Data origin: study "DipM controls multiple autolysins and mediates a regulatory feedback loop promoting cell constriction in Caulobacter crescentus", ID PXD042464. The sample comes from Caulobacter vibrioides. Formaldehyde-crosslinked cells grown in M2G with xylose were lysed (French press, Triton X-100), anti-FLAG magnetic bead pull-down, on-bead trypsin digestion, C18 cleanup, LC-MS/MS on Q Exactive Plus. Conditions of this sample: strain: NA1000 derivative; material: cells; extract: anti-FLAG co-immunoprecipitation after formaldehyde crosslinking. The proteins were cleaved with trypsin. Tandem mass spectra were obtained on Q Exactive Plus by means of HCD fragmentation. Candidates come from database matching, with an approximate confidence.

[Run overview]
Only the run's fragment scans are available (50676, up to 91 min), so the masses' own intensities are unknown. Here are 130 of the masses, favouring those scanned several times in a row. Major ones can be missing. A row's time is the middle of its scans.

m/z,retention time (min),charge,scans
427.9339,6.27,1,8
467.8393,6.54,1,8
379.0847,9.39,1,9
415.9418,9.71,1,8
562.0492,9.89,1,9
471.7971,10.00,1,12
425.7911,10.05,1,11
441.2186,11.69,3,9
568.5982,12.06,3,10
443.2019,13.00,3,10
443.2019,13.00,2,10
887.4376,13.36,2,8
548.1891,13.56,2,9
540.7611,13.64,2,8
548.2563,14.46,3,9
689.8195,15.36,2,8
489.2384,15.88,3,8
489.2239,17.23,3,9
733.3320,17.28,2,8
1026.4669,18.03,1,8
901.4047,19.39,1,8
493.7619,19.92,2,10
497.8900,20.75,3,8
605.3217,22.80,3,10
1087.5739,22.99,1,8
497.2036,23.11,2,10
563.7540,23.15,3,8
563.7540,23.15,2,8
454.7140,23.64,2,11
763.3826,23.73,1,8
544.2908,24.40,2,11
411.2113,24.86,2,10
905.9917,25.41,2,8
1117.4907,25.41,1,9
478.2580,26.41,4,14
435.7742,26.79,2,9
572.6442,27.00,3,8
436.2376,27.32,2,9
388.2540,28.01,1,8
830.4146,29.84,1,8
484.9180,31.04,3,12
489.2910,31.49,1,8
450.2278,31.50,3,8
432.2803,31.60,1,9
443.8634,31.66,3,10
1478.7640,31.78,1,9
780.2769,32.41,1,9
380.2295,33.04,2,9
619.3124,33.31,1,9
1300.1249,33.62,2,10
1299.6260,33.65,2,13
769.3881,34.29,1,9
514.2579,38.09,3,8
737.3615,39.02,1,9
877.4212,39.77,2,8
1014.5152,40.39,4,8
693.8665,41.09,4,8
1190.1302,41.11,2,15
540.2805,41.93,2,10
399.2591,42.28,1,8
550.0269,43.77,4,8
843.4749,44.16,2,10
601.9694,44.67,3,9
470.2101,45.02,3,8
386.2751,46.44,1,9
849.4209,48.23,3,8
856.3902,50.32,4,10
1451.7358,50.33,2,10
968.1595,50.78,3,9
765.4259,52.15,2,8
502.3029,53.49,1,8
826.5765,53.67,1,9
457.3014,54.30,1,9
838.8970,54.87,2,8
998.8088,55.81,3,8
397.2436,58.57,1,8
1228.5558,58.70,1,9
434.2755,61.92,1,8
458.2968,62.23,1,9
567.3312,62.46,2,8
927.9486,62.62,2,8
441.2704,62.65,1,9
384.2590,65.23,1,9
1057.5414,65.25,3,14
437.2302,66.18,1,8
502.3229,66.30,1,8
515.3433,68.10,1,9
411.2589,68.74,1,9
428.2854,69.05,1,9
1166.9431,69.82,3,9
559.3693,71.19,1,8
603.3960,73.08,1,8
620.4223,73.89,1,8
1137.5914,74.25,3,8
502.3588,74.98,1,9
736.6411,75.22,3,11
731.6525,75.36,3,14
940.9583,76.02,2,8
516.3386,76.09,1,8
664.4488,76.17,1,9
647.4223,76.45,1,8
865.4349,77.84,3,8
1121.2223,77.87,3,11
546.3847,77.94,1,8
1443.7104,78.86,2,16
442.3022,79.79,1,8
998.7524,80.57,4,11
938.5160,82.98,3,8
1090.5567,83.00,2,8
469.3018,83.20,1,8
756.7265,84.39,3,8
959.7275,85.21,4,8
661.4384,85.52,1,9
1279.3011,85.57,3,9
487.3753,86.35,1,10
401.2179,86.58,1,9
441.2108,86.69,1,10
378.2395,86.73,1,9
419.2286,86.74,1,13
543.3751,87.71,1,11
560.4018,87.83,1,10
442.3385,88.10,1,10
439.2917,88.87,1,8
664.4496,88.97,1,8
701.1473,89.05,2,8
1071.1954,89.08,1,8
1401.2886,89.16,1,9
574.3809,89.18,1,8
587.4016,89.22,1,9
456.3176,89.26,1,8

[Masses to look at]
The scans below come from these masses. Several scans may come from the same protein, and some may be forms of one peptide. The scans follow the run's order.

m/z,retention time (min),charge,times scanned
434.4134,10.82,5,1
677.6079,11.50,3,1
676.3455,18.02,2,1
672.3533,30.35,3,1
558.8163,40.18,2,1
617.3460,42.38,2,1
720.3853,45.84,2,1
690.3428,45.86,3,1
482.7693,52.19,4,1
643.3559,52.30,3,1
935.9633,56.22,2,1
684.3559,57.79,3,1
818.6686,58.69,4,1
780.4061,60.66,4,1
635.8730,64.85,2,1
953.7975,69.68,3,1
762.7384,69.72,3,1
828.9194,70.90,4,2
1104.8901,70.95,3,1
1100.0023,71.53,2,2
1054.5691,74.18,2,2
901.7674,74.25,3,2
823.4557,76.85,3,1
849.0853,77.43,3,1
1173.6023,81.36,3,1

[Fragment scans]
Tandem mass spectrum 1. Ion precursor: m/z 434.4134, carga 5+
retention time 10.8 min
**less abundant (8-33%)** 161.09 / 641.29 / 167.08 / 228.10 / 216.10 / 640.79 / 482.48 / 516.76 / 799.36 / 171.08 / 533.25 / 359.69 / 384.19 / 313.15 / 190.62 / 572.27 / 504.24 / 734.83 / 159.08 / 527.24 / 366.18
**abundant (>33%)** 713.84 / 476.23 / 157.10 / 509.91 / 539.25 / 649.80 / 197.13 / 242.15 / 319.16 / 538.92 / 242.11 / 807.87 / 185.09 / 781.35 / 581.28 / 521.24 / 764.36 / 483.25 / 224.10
Suggested sequence: AAVPSGASTGAHEANEKRDGDK
Posterior probability: 90%
From: Enolase (eno, B8GW68)
Ions assigned: 319.16 y3; 359.69 y6²⁺; 516.76 y9²⁺; 581.28 y10²⁺; 649.80 y11²⁺; 713.84 y13²⁺; 476.23 y13³⁺; 764.36 y14²⁺; 509.91 y14³⁺; 807.87 y15²⁺; 538.92 y15³⁺; 242.15 b3; 483.25 b6; 572.27 y5-H2O; 641.29 y11-NH3²⁺; 799.36 y15-NH3²⁺; 157.10 int PS-CO; 159.08 int AS; 167.08 int PS-H2O; 185.09 int PS; 197.13 int VP; 216.10 int SGA; 224.10 int PSG-H2O; 242.11 int PSG; 313.15 int PSGA; 539.25 y15³⁺+i

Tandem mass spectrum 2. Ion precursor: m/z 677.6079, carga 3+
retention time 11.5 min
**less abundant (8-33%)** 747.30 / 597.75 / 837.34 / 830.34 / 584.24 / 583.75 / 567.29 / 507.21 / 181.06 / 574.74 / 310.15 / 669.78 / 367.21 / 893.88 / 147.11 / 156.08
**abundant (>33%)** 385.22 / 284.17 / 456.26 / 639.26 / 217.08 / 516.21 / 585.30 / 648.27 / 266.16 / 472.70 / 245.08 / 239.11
Suggested sequence: DEYERHNSYTC(+47.98)EATHK
Posterior probability: 90%
Ions assigned: 147.11 y1; 284.17 y2; 385.22 y3; 456.26 y4; 585.30 y5; 837.34 y7; 893.88 y14²⁺; 245.08 b2; 830.34 b6; 472.70 b7²⁺; 516.21 b8²⁺; 597.75 b9²⁺; 648.27 b10²⁺; 266.16 y2-H2O; 367.21 y3-H2O; 567.29 y5-H2O; 507.21 b8-H2O²⁺; 639.26 b10-H2O²⁺; 217.08 a2; 239.11 int TH; 310.15 int ATH

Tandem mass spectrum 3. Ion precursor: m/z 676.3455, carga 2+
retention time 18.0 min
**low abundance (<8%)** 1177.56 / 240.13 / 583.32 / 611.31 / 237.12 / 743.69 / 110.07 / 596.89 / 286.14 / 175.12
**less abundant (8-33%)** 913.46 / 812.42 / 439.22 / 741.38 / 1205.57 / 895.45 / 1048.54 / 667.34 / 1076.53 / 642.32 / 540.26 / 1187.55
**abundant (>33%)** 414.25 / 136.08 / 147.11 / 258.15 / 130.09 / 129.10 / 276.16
Suggested sequence: ADRDIAVATYEK
Posterior probability: 99%
From: Outer membrane efflux protein (CCNA_00849, A0A0H3C7Y7)
Ions assigned: 147.11 y1; 276.16 y2; 439.22 y3; 540.26 y4; 611.31 y5; 583.32 y10²⁺; 642.32 b6; 741.38 b7; 812.42 b8; 913.46 b9; 1076.53 b10; 1205.57 b11; 129.10 y1-H2O; 130.09 y1-NH3; 258.15 y2-H2O; 895.45 b9-H2O; 1048.54 a10; 667.34 precursor-H2O²⁺; 136.08 imm. Y

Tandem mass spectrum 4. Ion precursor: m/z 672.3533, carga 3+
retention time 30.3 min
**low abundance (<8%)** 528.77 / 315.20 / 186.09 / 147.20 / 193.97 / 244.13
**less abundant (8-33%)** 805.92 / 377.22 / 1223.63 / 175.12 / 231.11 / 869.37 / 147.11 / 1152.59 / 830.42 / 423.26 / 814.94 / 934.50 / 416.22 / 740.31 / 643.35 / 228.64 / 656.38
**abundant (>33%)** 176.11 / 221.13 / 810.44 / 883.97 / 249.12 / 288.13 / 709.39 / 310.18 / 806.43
Suggested sequence: FTGVSATKADNITTGQIYK
Posterior probability: 99%
From: CTP synthase (pyrG, B8GW64)
Ions assigned: 147.11 y1; 310.18 y2; 423.26 y3; 709.39 y6; 810.44 y7; 1152.59 y10; 1223.63 y11; 805.92 y15²⁺; 883.97 y17²⁺; 934.50 y18²⁺; 249.12 b2; 231.11 b2-H2O; 288.13 b3-H2O; 221.13 a2; 244.13 int GVS; 416.22 int TKAD; 806.43 y15²⁺+i

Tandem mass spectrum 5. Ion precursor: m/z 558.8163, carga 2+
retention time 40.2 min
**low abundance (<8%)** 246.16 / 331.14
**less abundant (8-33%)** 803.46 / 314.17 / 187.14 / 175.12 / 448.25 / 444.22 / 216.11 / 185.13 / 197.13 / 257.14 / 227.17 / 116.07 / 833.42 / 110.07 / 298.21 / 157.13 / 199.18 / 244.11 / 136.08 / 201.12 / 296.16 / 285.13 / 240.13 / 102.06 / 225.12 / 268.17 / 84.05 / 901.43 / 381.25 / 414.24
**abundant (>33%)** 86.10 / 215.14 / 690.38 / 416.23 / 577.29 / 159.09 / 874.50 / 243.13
Suggested sequence: ELALLETTAR
Posterior probability: 99%
From: Uncharacterized protein (CCNA_01929, A0A0H3C938)
Ions assigned: 175.12 y1; 246.16 y2; 448.25 y4; 577.29 y5; 690.38 y6; 803.46 y7; 874.50 y8; 243.13 b2; 314.17 b3; 225.12 b2-H2O; 296.16 b3-H2O; 102.06 a1; 215.14 a2; 157.13 int LA-CO; 185.13 int LA; 199.18 int LL-CO; 227.17 int LL; 298.21 int LAL; 84.05 imm. E-H2O; 86.10 imm. L/I

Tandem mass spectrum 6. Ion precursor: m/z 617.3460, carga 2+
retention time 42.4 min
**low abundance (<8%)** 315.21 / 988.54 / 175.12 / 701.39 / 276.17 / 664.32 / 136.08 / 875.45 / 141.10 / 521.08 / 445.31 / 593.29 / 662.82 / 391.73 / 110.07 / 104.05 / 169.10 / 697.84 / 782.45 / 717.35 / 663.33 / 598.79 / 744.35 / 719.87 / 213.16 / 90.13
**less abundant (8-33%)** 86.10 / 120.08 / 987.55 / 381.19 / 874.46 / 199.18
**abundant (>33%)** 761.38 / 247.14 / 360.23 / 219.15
Suggested sequence: FVLIPASTETR
Posterior probability: 99%
From: Homoserine O-acetyltransferase (CCNA_03309, A0A0H3CCS8)
Ions assigned: 175.12 y1; 276.17 y2; 593.29 y5; 664.32 y6; 761.38 y7; 381.19 y7²⁺; 874.46 y8; 987.55 y9; 247.14 b2; 360.23 b3; 744.35 y7-NH3; 219.15 a2; 141.10 int PA-CO; 169.10 int PA; 213.16 int VL; 86.10 imm. L/I; 120.08 imm. F

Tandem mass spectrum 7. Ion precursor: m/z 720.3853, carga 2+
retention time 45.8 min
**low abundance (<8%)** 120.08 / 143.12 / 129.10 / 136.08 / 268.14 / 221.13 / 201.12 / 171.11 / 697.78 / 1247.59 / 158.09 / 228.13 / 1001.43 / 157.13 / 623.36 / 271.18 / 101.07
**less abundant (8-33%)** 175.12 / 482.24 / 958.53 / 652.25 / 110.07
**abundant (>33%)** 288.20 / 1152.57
Suggested sequence: (-17.03)-QRVDGGAGSLLDLR
Posterior probability: 90%
From: Outer membrane efflux protein (CCNA_00849, A0A0H3C7Y7)
Ions assigned: 175.12 y1; 288.20 y2; 958.53 y10; 268.14 b2; 482.24 b4; 1152.57 b12; 158.09 y1-NH3; 271.18 y2-NH3; 201.12 int SL; 101.07 imm. Q

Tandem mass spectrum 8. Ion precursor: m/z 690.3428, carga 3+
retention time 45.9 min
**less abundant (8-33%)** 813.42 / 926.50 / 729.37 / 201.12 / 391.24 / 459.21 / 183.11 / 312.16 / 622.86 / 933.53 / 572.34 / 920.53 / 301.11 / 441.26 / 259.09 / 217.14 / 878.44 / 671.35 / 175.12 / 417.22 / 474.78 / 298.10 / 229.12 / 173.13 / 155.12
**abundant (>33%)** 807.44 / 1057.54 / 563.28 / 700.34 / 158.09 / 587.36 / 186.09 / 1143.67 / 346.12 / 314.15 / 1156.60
Suggested sequence: NAQGEIDNAVMLLHGTGGSGK
Posterior probability: 90%
From: Homoserine O-acetyltransferase (CCNA_03309, A0A0H3CCS8)
Ions assigned: 563.28 y7; 700.34 y8; 813.42 y9; 926.50 y10; 1057.54 y11; 1156.60 y12; 671.35 y14²⁺; 878.44 y18²⁺; 186.09 b2; 314.15 b3; 158.09 a2; 201.12 int ID-CO; 229.12 int ID; 301.11 int DNA

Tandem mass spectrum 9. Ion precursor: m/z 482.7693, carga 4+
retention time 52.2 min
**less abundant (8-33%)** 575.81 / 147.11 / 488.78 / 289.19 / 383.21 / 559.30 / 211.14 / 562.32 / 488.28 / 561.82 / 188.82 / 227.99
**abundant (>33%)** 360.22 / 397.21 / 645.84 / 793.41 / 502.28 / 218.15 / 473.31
Suggested sequence: SRPFAPHPLFASFIAAAK
Posterior probability: 99%
From: CTP synthase (pyrG, B8GW64)
Ions assigned: 147.11 y1; 218.15 y2; 289.19 y3; 360.22 y4; 473.31 y5; 562.32 y16³⁺; 559.30 b5; 793.41 b7; 397.21 b7²⁺; 502.28 b9²⁺; 575.81 b10²⁺; 645.84 b12-H2O²⁺; 211.14 int PL

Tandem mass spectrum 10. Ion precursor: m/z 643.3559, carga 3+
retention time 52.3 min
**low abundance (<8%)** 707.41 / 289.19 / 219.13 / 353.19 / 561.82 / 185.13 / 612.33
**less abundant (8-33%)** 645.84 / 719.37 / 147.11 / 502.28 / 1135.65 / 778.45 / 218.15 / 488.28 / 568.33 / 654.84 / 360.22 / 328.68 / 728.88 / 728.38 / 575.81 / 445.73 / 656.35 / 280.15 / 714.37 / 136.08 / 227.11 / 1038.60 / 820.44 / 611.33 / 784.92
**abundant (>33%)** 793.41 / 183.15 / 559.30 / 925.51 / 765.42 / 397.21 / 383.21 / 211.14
The same neutral mass as scan 9, at another charge and at about the same time. The peaks in common include that scan's b7, b7²⁺, b9²⁺, b10²⁺, y1, y2, y3 and y4.
Suggested sequence: SRPFAPHPLFASFIAAAK
Posterior probability: 99%
From: CTP synthase (pyrG, B8GW64)
Ions assigned: 147.11 y1; 218.15 y2; 289.19 y3; 360.22 y4; 707.41 y7; 778.45 y8; 925.51 y9; 1038.60 y10; 1135.65 y11; 568.33 y11²⁺; 559.30 b5; 280.15 b5²⁺; 656.35 b6; 328.68 b6²⁺; 793.41 b7; 397.21 b7²⁺; 445.73 b8²⁺; 502.28 b9²⁺; 575.81 b10²⁺; 611.33 b11²⁺; 654.84 b12²⁺; 728.38 b13²⁺; 784.92 b14²⁺; 820.44 b15²⁺; 227.11 b2-NH3; 645.84 b12-H2O²⁺; 719.37 b13-H2O²⁺; 765.42 a7; 183.15 int PL-CO; 185.13 int IA; 211.14 int PL; 728.88 b13²⁺+i

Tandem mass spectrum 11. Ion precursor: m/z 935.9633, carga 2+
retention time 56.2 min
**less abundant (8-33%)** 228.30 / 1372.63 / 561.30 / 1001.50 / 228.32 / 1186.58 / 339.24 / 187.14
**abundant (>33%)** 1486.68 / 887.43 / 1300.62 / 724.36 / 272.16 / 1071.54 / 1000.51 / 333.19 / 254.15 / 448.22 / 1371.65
Suggested sequence: IGTIDANDALYYIDASR
Posterior probability: 99%
From: Homoserine O-acetyltransferase (CCNA_03309, A0A0H3CCS8)
Ions assigned: 333.19 y3; 448.22 y4; 561.30 y5; 724.36 y6; 887.43 y7; 1000.51 y8; 1071.54 y9; 1186.58 y10; 1300.62 y11; 1371.65 y12; 1486.68 y13; 272.16 b3; 254.15 b3-H2O

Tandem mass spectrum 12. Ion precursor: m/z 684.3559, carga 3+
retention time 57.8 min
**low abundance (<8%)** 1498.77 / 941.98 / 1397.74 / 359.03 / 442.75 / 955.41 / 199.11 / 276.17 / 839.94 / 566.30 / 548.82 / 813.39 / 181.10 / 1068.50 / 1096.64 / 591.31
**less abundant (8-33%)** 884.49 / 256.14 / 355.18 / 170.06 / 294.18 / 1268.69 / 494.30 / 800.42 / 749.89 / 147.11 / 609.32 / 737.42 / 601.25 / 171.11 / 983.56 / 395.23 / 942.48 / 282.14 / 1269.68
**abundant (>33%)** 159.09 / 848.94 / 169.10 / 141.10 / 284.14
Suggested sequence: APWPTTEGDLVFKDVTFK
Posterior probability: 99%
From: Homoserine O-acetyltransferase (CCNA_03309, A0A0H3CCS8)
Ions assigned: 147.11 y1; 294.18 y2; 395.23 y3; 494.30 y4; 609.32 y5; 737.42 y6; 884.49 y7; 442.75 y7²⁺; 983.56 y8; 1096.64 y9; 548.82 y9²⁺; 1268.69 y11; 1397.74 y12; 1498.77 y13; 749.89 y13²⁺; 800.42 y14²⁺; 848.94 y15²⁺; 566.30 y15³⁺; 941.98 y16²⁺; 169.10 b2; 355.18 b3; 955.41 b9; 1068.50 b10; 276.17 y2-H2O; 591.31 y5-H2O; 839.94 y15-H2O²⁺; 141.10 a2; 171.11 int PT-CO; 181.10 int PT-H2O; 199.11 int PT; 256.14 int PW-CO; 284.14 int PW; 601.25 int PTTEGD; 159.09 imm. W; 942.48 y16²⁺+i

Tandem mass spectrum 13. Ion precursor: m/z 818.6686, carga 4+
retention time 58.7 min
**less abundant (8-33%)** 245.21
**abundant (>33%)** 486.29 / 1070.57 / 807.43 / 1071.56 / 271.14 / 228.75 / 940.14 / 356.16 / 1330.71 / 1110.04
Suggested sequence: SPNGVLPEIVERDDHPWFIGVQYHPELK
Posterior probability: 60%
From: CTP synthase (pyrG, B8GW64), if the peptide is right
Ions assigned: 486.29 y4; 1070.57 y9; 1330.71 y11; 807.43 y13²⁺; 356.16 b4; 271.14 a3

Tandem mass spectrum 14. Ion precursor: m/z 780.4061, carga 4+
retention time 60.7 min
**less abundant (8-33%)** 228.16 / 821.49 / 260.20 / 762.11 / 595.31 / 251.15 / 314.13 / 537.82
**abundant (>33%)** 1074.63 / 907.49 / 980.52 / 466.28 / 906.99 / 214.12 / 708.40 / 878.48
Suggested sequence: NVAGIKDASSSEFGPTERPVVGIMTEWIK
Posterior probability: 60%
From: CTP synthase (pyrG, B8GW64), if the peptide is right
Ions assigned: 260.20 y2; 878.48 y15²⁺; 906.99 y16²⁺; 980.52 y17²⁺; 214.12 b2; 907.49 y16²⁺+i

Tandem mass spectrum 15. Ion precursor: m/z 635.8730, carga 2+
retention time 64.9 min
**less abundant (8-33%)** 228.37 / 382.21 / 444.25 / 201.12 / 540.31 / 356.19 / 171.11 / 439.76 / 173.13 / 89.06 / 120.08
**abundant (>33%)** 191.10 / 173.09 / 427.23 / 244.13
Suggested sequence: LGANAILGVSLATA
Posterior probability: 90%
From: Enolase (eno, B8GW68)
Ions assigned: 191.10 y2; 171.11 b2; 356.19 b4; 427.23 b5; 540.31 b6; 173.09 y2-H2O; 244.13 y3-H2O; 444.25 y5-H2O; 173.13 int SL-CO; 201.12 int SL

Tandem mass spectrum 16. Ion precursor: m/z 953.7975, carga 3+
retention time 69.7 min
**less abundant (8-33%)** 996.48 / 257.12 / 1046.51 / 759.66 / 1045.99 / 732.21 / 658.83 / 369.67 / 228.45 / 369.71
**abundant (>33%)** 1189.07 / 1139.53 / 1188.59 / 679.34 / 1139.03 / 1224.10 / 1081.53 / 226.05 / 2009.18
Suggested sequence: GVQQAVDAVNGEIFDALSGVDAEDQRR
Posterior probability: 90%
From: Enolase (eno, B8GW68)
Ions assigned: 658.83 y12²⁺; 996.48 y18²⁺; 1045.99 y19²⁺; 1081.53 y20²⁺; 1139.03 y21²⁺; 1188.59 y22²⁺; 1224.10 y23²⁺; 1139.53 y21²⁺+i

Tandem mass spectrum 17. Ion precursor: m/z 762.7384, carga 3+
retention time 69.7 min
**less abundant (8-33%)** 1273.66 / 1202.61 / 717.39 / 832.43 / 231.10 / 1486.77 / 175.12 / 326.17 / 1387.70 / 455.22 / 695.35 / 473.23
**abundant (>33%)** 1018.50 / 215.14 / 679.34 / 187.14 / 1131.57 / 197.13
Suggested sequence: LTEELTIVNAALWDIEDGKR
Posterior probability: 99%
From: Uncharacterized protein (CCNA_01929, A0A0H3C938)
Ions assigned: 175.12 y1; 717.39 y6; 1018.50 y8; 1131.57 y9; 1202.61 y10; 1273.66 y11; 1387.70 y12; 1486.77 y13; 215.14 b2; 473.23 b4; 197.13 b2-H2O; 326.17 b3-H2O; 455.22 b4-H2O; 187.14 a2; 231.10 int TE

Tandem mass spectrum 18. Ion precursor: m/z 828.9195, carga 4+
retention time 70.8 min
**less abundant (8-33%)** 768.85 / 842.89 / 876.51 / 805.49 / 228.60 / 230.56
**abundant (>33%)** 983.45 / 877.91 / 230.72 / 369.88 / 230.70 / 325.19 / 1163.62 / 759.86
Suggested sequence: ALKDAGHNTNVGDEGGFAPNLASAEAALDFIVK
Posterior probability: 60%
From: Enolase (eno, B8GW68), if the peptide is right
Ions assigned: 805.49 y7; 876.51 y8; 1163.62 y11; 768.85 b16²⁺; 877.91 b18²⁺; 983.45 b20²⁺; 759.86 b16-H2O²⁺; 325.19 int PNL

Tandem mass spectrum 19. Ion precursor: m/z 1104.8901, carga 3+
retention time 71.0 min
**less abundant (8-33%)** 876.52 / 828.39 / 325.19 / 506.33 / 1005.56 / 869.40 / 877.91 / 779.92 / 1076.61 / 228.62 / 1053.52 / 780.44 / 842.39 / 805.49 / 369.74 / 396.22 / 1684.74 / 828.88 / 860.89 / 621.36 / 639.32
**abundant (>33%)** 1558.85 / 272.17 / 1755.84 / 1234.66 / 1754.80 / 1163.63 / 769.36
Suggested sequence: ALKDAGHNTNVGDEGGFAPNLASAEAALDFIVK
Posterior probability: 90%
From: Enolase (eno, B8GW68)
Ions assigned: 506.33 y4; 621.36 y5; 805.49 y7; 876.52 y8; 1005.56 y9; 1076.61 y10; 1163.63 y11; 1234.66 y12; 1558.85 y15; 779.92 y15²⁺; 842.39 b17²⁺; 1754.80 b18; 877.91 b18²⁺; 869.40 b18-NH3²⁺; 325.19 int PNL

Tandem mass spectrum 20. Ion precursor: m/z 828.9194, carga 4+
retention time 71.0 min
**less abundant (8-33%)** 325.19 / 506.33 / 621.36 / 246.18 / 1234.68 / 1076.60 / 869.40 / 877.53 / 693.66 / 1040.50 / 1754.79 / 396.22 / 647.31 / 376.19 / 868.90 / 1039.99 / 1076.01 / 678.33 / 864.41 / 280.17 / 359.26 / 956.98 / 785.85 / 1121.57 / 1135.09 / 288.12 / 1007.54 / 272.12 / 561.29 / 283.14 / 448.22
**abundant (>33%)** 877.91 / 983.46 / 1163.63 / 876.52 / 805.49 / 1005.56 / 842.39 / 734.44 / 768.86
The same neutral mass as scan 19, in a different charge state and at about the same time. Shared peaks include scan 19's y4, y5, y7, y8, y9, y10, y11 and y12.
Suggested sequence: ALKDAGHNTNVGDEGGFAPNLASAEAALDFIVK
Posterior probability: 99%
From: Enolase (eno, B8GW68)
Ions assigned: 246.18 y2; 359.26 y3; 506.33 y4; 621.36 y5; 734.44 y6; 805.49 y7; 876.52 y8; 1005.56 y9; 1076.60 y10; 1163.63 y11; 1234.68 y12; 1121.57 b11; 561.29 b11²⁺; 647.31 b13²⁺; 768.86 b16²⁺; 842.39 b17²⁺; 1754.79 b18; 877.91 b18²⁺; 983.46 b20²⁺; 1039.99 b21²⁺; 693.66 b21³⁺; 868.90 b18-H2O²⁺; 869.40 b18-NH3²⁺; 272.12 int VGD; 283.14 int APN; 288.12 int SAE; 325.19 int PNL; 376.19 int LDF; 396.22 int APNL; 1040.50 b21²⁺+i

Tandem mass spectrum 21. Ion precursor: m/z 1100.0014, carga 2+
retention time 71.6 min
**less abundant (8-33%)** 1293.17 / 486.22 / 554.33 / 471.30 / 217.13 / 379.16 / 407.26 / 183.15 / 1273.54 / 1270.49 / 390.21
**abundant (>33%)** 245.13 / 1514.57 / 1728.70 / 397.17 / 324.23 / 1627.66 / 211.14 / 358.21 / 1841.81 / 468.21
Suggested sequence: FPILTIEDGMAEDDFDGWK
Posterior probability: 90%
From: Enolase (eno, B8GW68)
Ions assigned: 390.21 y3; 1270.49 y11; 1514.57 y13; 1627.66 y14; 1728.70 y15; 1841.81 y16; 245.13 b2; 358.21 b3; 471.30 b4; 554.33 b5-H2O; 217.13 a2; 183.15 int PI-CO; 211.14 int PI; 324.23 int PIL

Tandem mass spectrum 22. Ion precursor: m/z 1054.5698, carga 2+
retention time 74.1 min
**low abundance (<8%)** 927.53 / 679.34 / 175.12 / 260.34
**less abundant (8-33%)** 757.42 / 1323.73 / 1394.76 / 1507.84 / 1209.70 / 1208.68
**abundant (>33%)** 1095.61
Suggested sequence: LDADSVLADLPAGLPSDVLAR
Posterior probability: 90%
From: Outer membrane efflux protein (CCNA_00849, A0A0H3C7Y7)
Ions assigned: 175.12 y1; 757.42 y7; 927.53 y9; 1095.61 y11; 1208.68 y12; 1323.73 y13; 1394.76 y14; 1507.84 y15

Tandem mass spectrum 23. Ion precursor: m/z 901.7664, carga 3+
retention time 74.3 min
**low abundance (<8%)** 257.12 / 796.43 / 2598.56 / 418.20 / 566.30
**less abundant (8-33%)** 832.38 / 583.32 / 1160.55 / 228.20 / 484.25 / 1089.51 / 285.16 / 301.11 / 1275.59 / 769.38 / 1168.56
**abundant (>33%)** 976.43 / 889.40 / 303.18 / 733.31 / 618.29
Suggested sequence: GVQQAVDAVNGEIFDALSGVDAEDQR
Posterior probability: 99%
From: Enolase (eno, B8GW68)
Ions assigned: 303.18 y2; 418.20 y3; 618.29 y5; 733.31 y6; 832.38 y7; 889.40 y8; 976.43 y9; 1089.51 y10; 1160.55 y11; 1275.59 y12; 285.16 b3; 484.25 b5; 583.32 b6; 769.38 b8; 1168.56 b12; 566.30 b6-NH3; 257.12 int QQ; 301.11 int NGE

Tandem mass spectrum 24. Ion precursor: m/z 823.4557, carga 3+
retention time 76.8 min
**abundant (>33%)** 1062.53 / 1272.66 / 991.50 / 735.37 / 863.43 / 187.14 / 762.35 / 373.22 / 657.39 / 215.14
Suggested sequence: TLTDLLILAGANPLAQQAQYPTR
Posterior probability: 90%
From: Homoserine O-acetyltransferase (CCNA_03309, A0A0H3CCS8)
Ions assigned: 373.22 y3; 735.37 y6; 863.43 y7; 991.50 y8; 1062.53 y9; 1272.66 y11; 215.14 b2; 657.39 b6; 187.14 a2

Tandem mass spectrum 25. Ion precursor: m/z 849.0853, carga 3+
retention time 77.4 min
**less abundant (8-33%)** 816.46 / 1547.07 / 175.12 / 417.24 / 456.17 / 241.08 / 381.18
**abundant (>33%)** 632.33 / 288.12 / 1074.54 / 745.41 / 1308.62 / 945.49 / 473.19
Suggested sequence: TDAANPPADISALSFEEALSQLER
Posterior probability: 90%
From: Exodeoxyribonuclease 7 small subunit (xseB, B8GXC6)
Ions assigned: 175.12 y1; 417.24 y3; 632.33 y5; 745.41 y6; 816.46 y7; 945.49 y8; 1074.54 y9; 1308.62 y11; 288.12 b3; 473.19 b5; 456.17 b5-NH3; 381.18 int PPAD

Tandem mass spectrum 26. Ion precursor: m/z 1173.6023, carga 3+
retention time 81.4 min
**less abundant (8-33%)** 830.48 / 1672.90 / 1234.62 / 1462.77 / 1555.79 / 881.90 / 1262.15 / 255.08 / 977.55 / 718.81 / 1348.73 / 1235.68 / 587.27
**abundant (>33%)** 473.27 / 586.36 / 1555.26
Suggested sequence: VLPTPMMNIINGGAHADNPIDIQEFMILPTGAK
Posterior probability: 60%
From: Enolase (eno, B8GW68), if the peptide is right
Ions assigned: 473.27 y5; 586.36 y6; 830.48 y8; 977.55 y9; 1462.77 y13; 1672.90 y15; 587.27 int PMMNI

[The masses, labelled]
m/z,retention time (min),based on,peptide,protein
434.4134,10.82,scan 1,AAVPSGASTGAHEANEKRDGDK,eno
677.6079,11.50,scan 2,DEYERHNSYTC(+47.98)EATHK,-
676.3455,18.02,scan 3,ADRDIAVATYEK,Outer membrane efflux protein (A0A0H3C7Y7)
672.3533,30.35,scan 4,FTGVSATKADNITTGQIYK,pyrG
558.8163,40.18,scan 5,ELALLETTAR,Uncharacterized protein (A0A0H3C938)
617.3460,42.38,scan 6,FVLIPASTETR,Homoserine O-acetyltransferase (A0A0H3CCS8)
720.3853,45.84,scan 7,(-17.03)-QRVDGGAGSLLDLR,Outer membrane efflux protein (A0A0H3C7Y7)
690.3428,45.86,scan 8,NAQGEIDNAVMLLHGTGGSGK,Homoserine O-acetyltransferase (A0A0H3CCS8)
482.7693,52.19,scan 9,SRPFAPHPLFASFIAAAK,pyrG
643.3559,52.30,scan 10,SRPFAPHPLFASFIAAAK,pyrG
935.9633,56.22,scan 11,IGTIDANDALYYIDASR,Homoserine O-acetyltransferase (A0A0H3CCS8)
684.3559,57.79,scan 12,APWPTTEGDLVFKDVTFK,Homoserine O-acetyltransferase (A0A0H3CCS8)
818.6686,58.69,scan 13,SPNGVLPEIVERDDHPWFIGVQYHPELK (uncertain),"pyrG, if the peptide is right"
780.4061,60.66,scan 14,NVAGIKDASSSEFGPTERPVVGIMTEWIK (uncertain),"pyrG, if the peptide is right"
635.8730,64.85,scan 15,LGANAILGVSLATA,eno
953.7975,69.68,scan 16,GVQQAVDAVNGEIFDALSGVDAEDQRR,eno
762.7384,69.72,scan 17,LTEELTIVNAALWDIEDGKR,Uncharacterized protein (A0A0H3C938)
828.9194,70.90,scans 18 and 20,ALKDAGHNTNVGDEGGFAPNLASAEAALDFIVK,eno
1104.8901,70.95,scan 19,ALKDAGHNTNVGDEGGFAPNLASAEAALDFIVK,eno
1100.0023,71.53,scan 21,FPILTIEDGMAEDDFDGWK,eno
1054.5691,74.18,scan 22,LDADSVLADLPAGLPSDVLAR,Outer membrane efflux protein (A0A0H3C7Y7)
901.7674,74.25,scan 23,GVQQAVDAVNGEIFDALSGVDAEDQR,eno
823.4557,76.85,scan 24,TLTDLLILAGANPLAQQAQYPTR,Homoserine O-acetyltransferase (A0A0H3CCS8)
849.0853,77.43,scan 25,TDAANPPADISALSFEEALSQLER,xseB
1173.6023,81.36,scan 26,VLPTPMMNIINGGAHADNPIDIQEFMILPTGAK (uncertain),"eno, if the peptide is right"

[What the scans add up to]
- Scans 1, 15, 16, 19, 20, 21 and 23: 6 peptides of Enolase (eno, B8GW68). These scans cover residues 35-56, 63-89, 106-119, 192-224 and 279-297 of its 426 residues. Scans 18 and 26 may belong here too.
- Scans 3, 7 and 22: 3 peptides of Outer membrane efflux protein (CCNA_00849, A0A0H3C7Y7). These scans cover residues 207-220, 265-285 and 363-374 of its 467 residues.
- Scans 4, 9 and 10: 2 peptides of CTP synthase (pyrG, B8GW64). These scans cover residues 78-96 and 527-544 of its 550 residues. Scans 13 and 14 may belong here too.
- Scans 5 and 17: 2 peptides of Uncharacterized protein (CCNA_01929, A0A0H3C938). These scans cover residues 38-47 and 59-78 of its 134 residues.
- Scans 6, 8, 11, 12 and 24: 5 peptides of Homoserine O-acetyltransferase (CCNA_03309, A0A0H3CCS8). These scans cover residues 26-43, 64-84, 229-251, 266-282 and 327-337 of its 358 residues.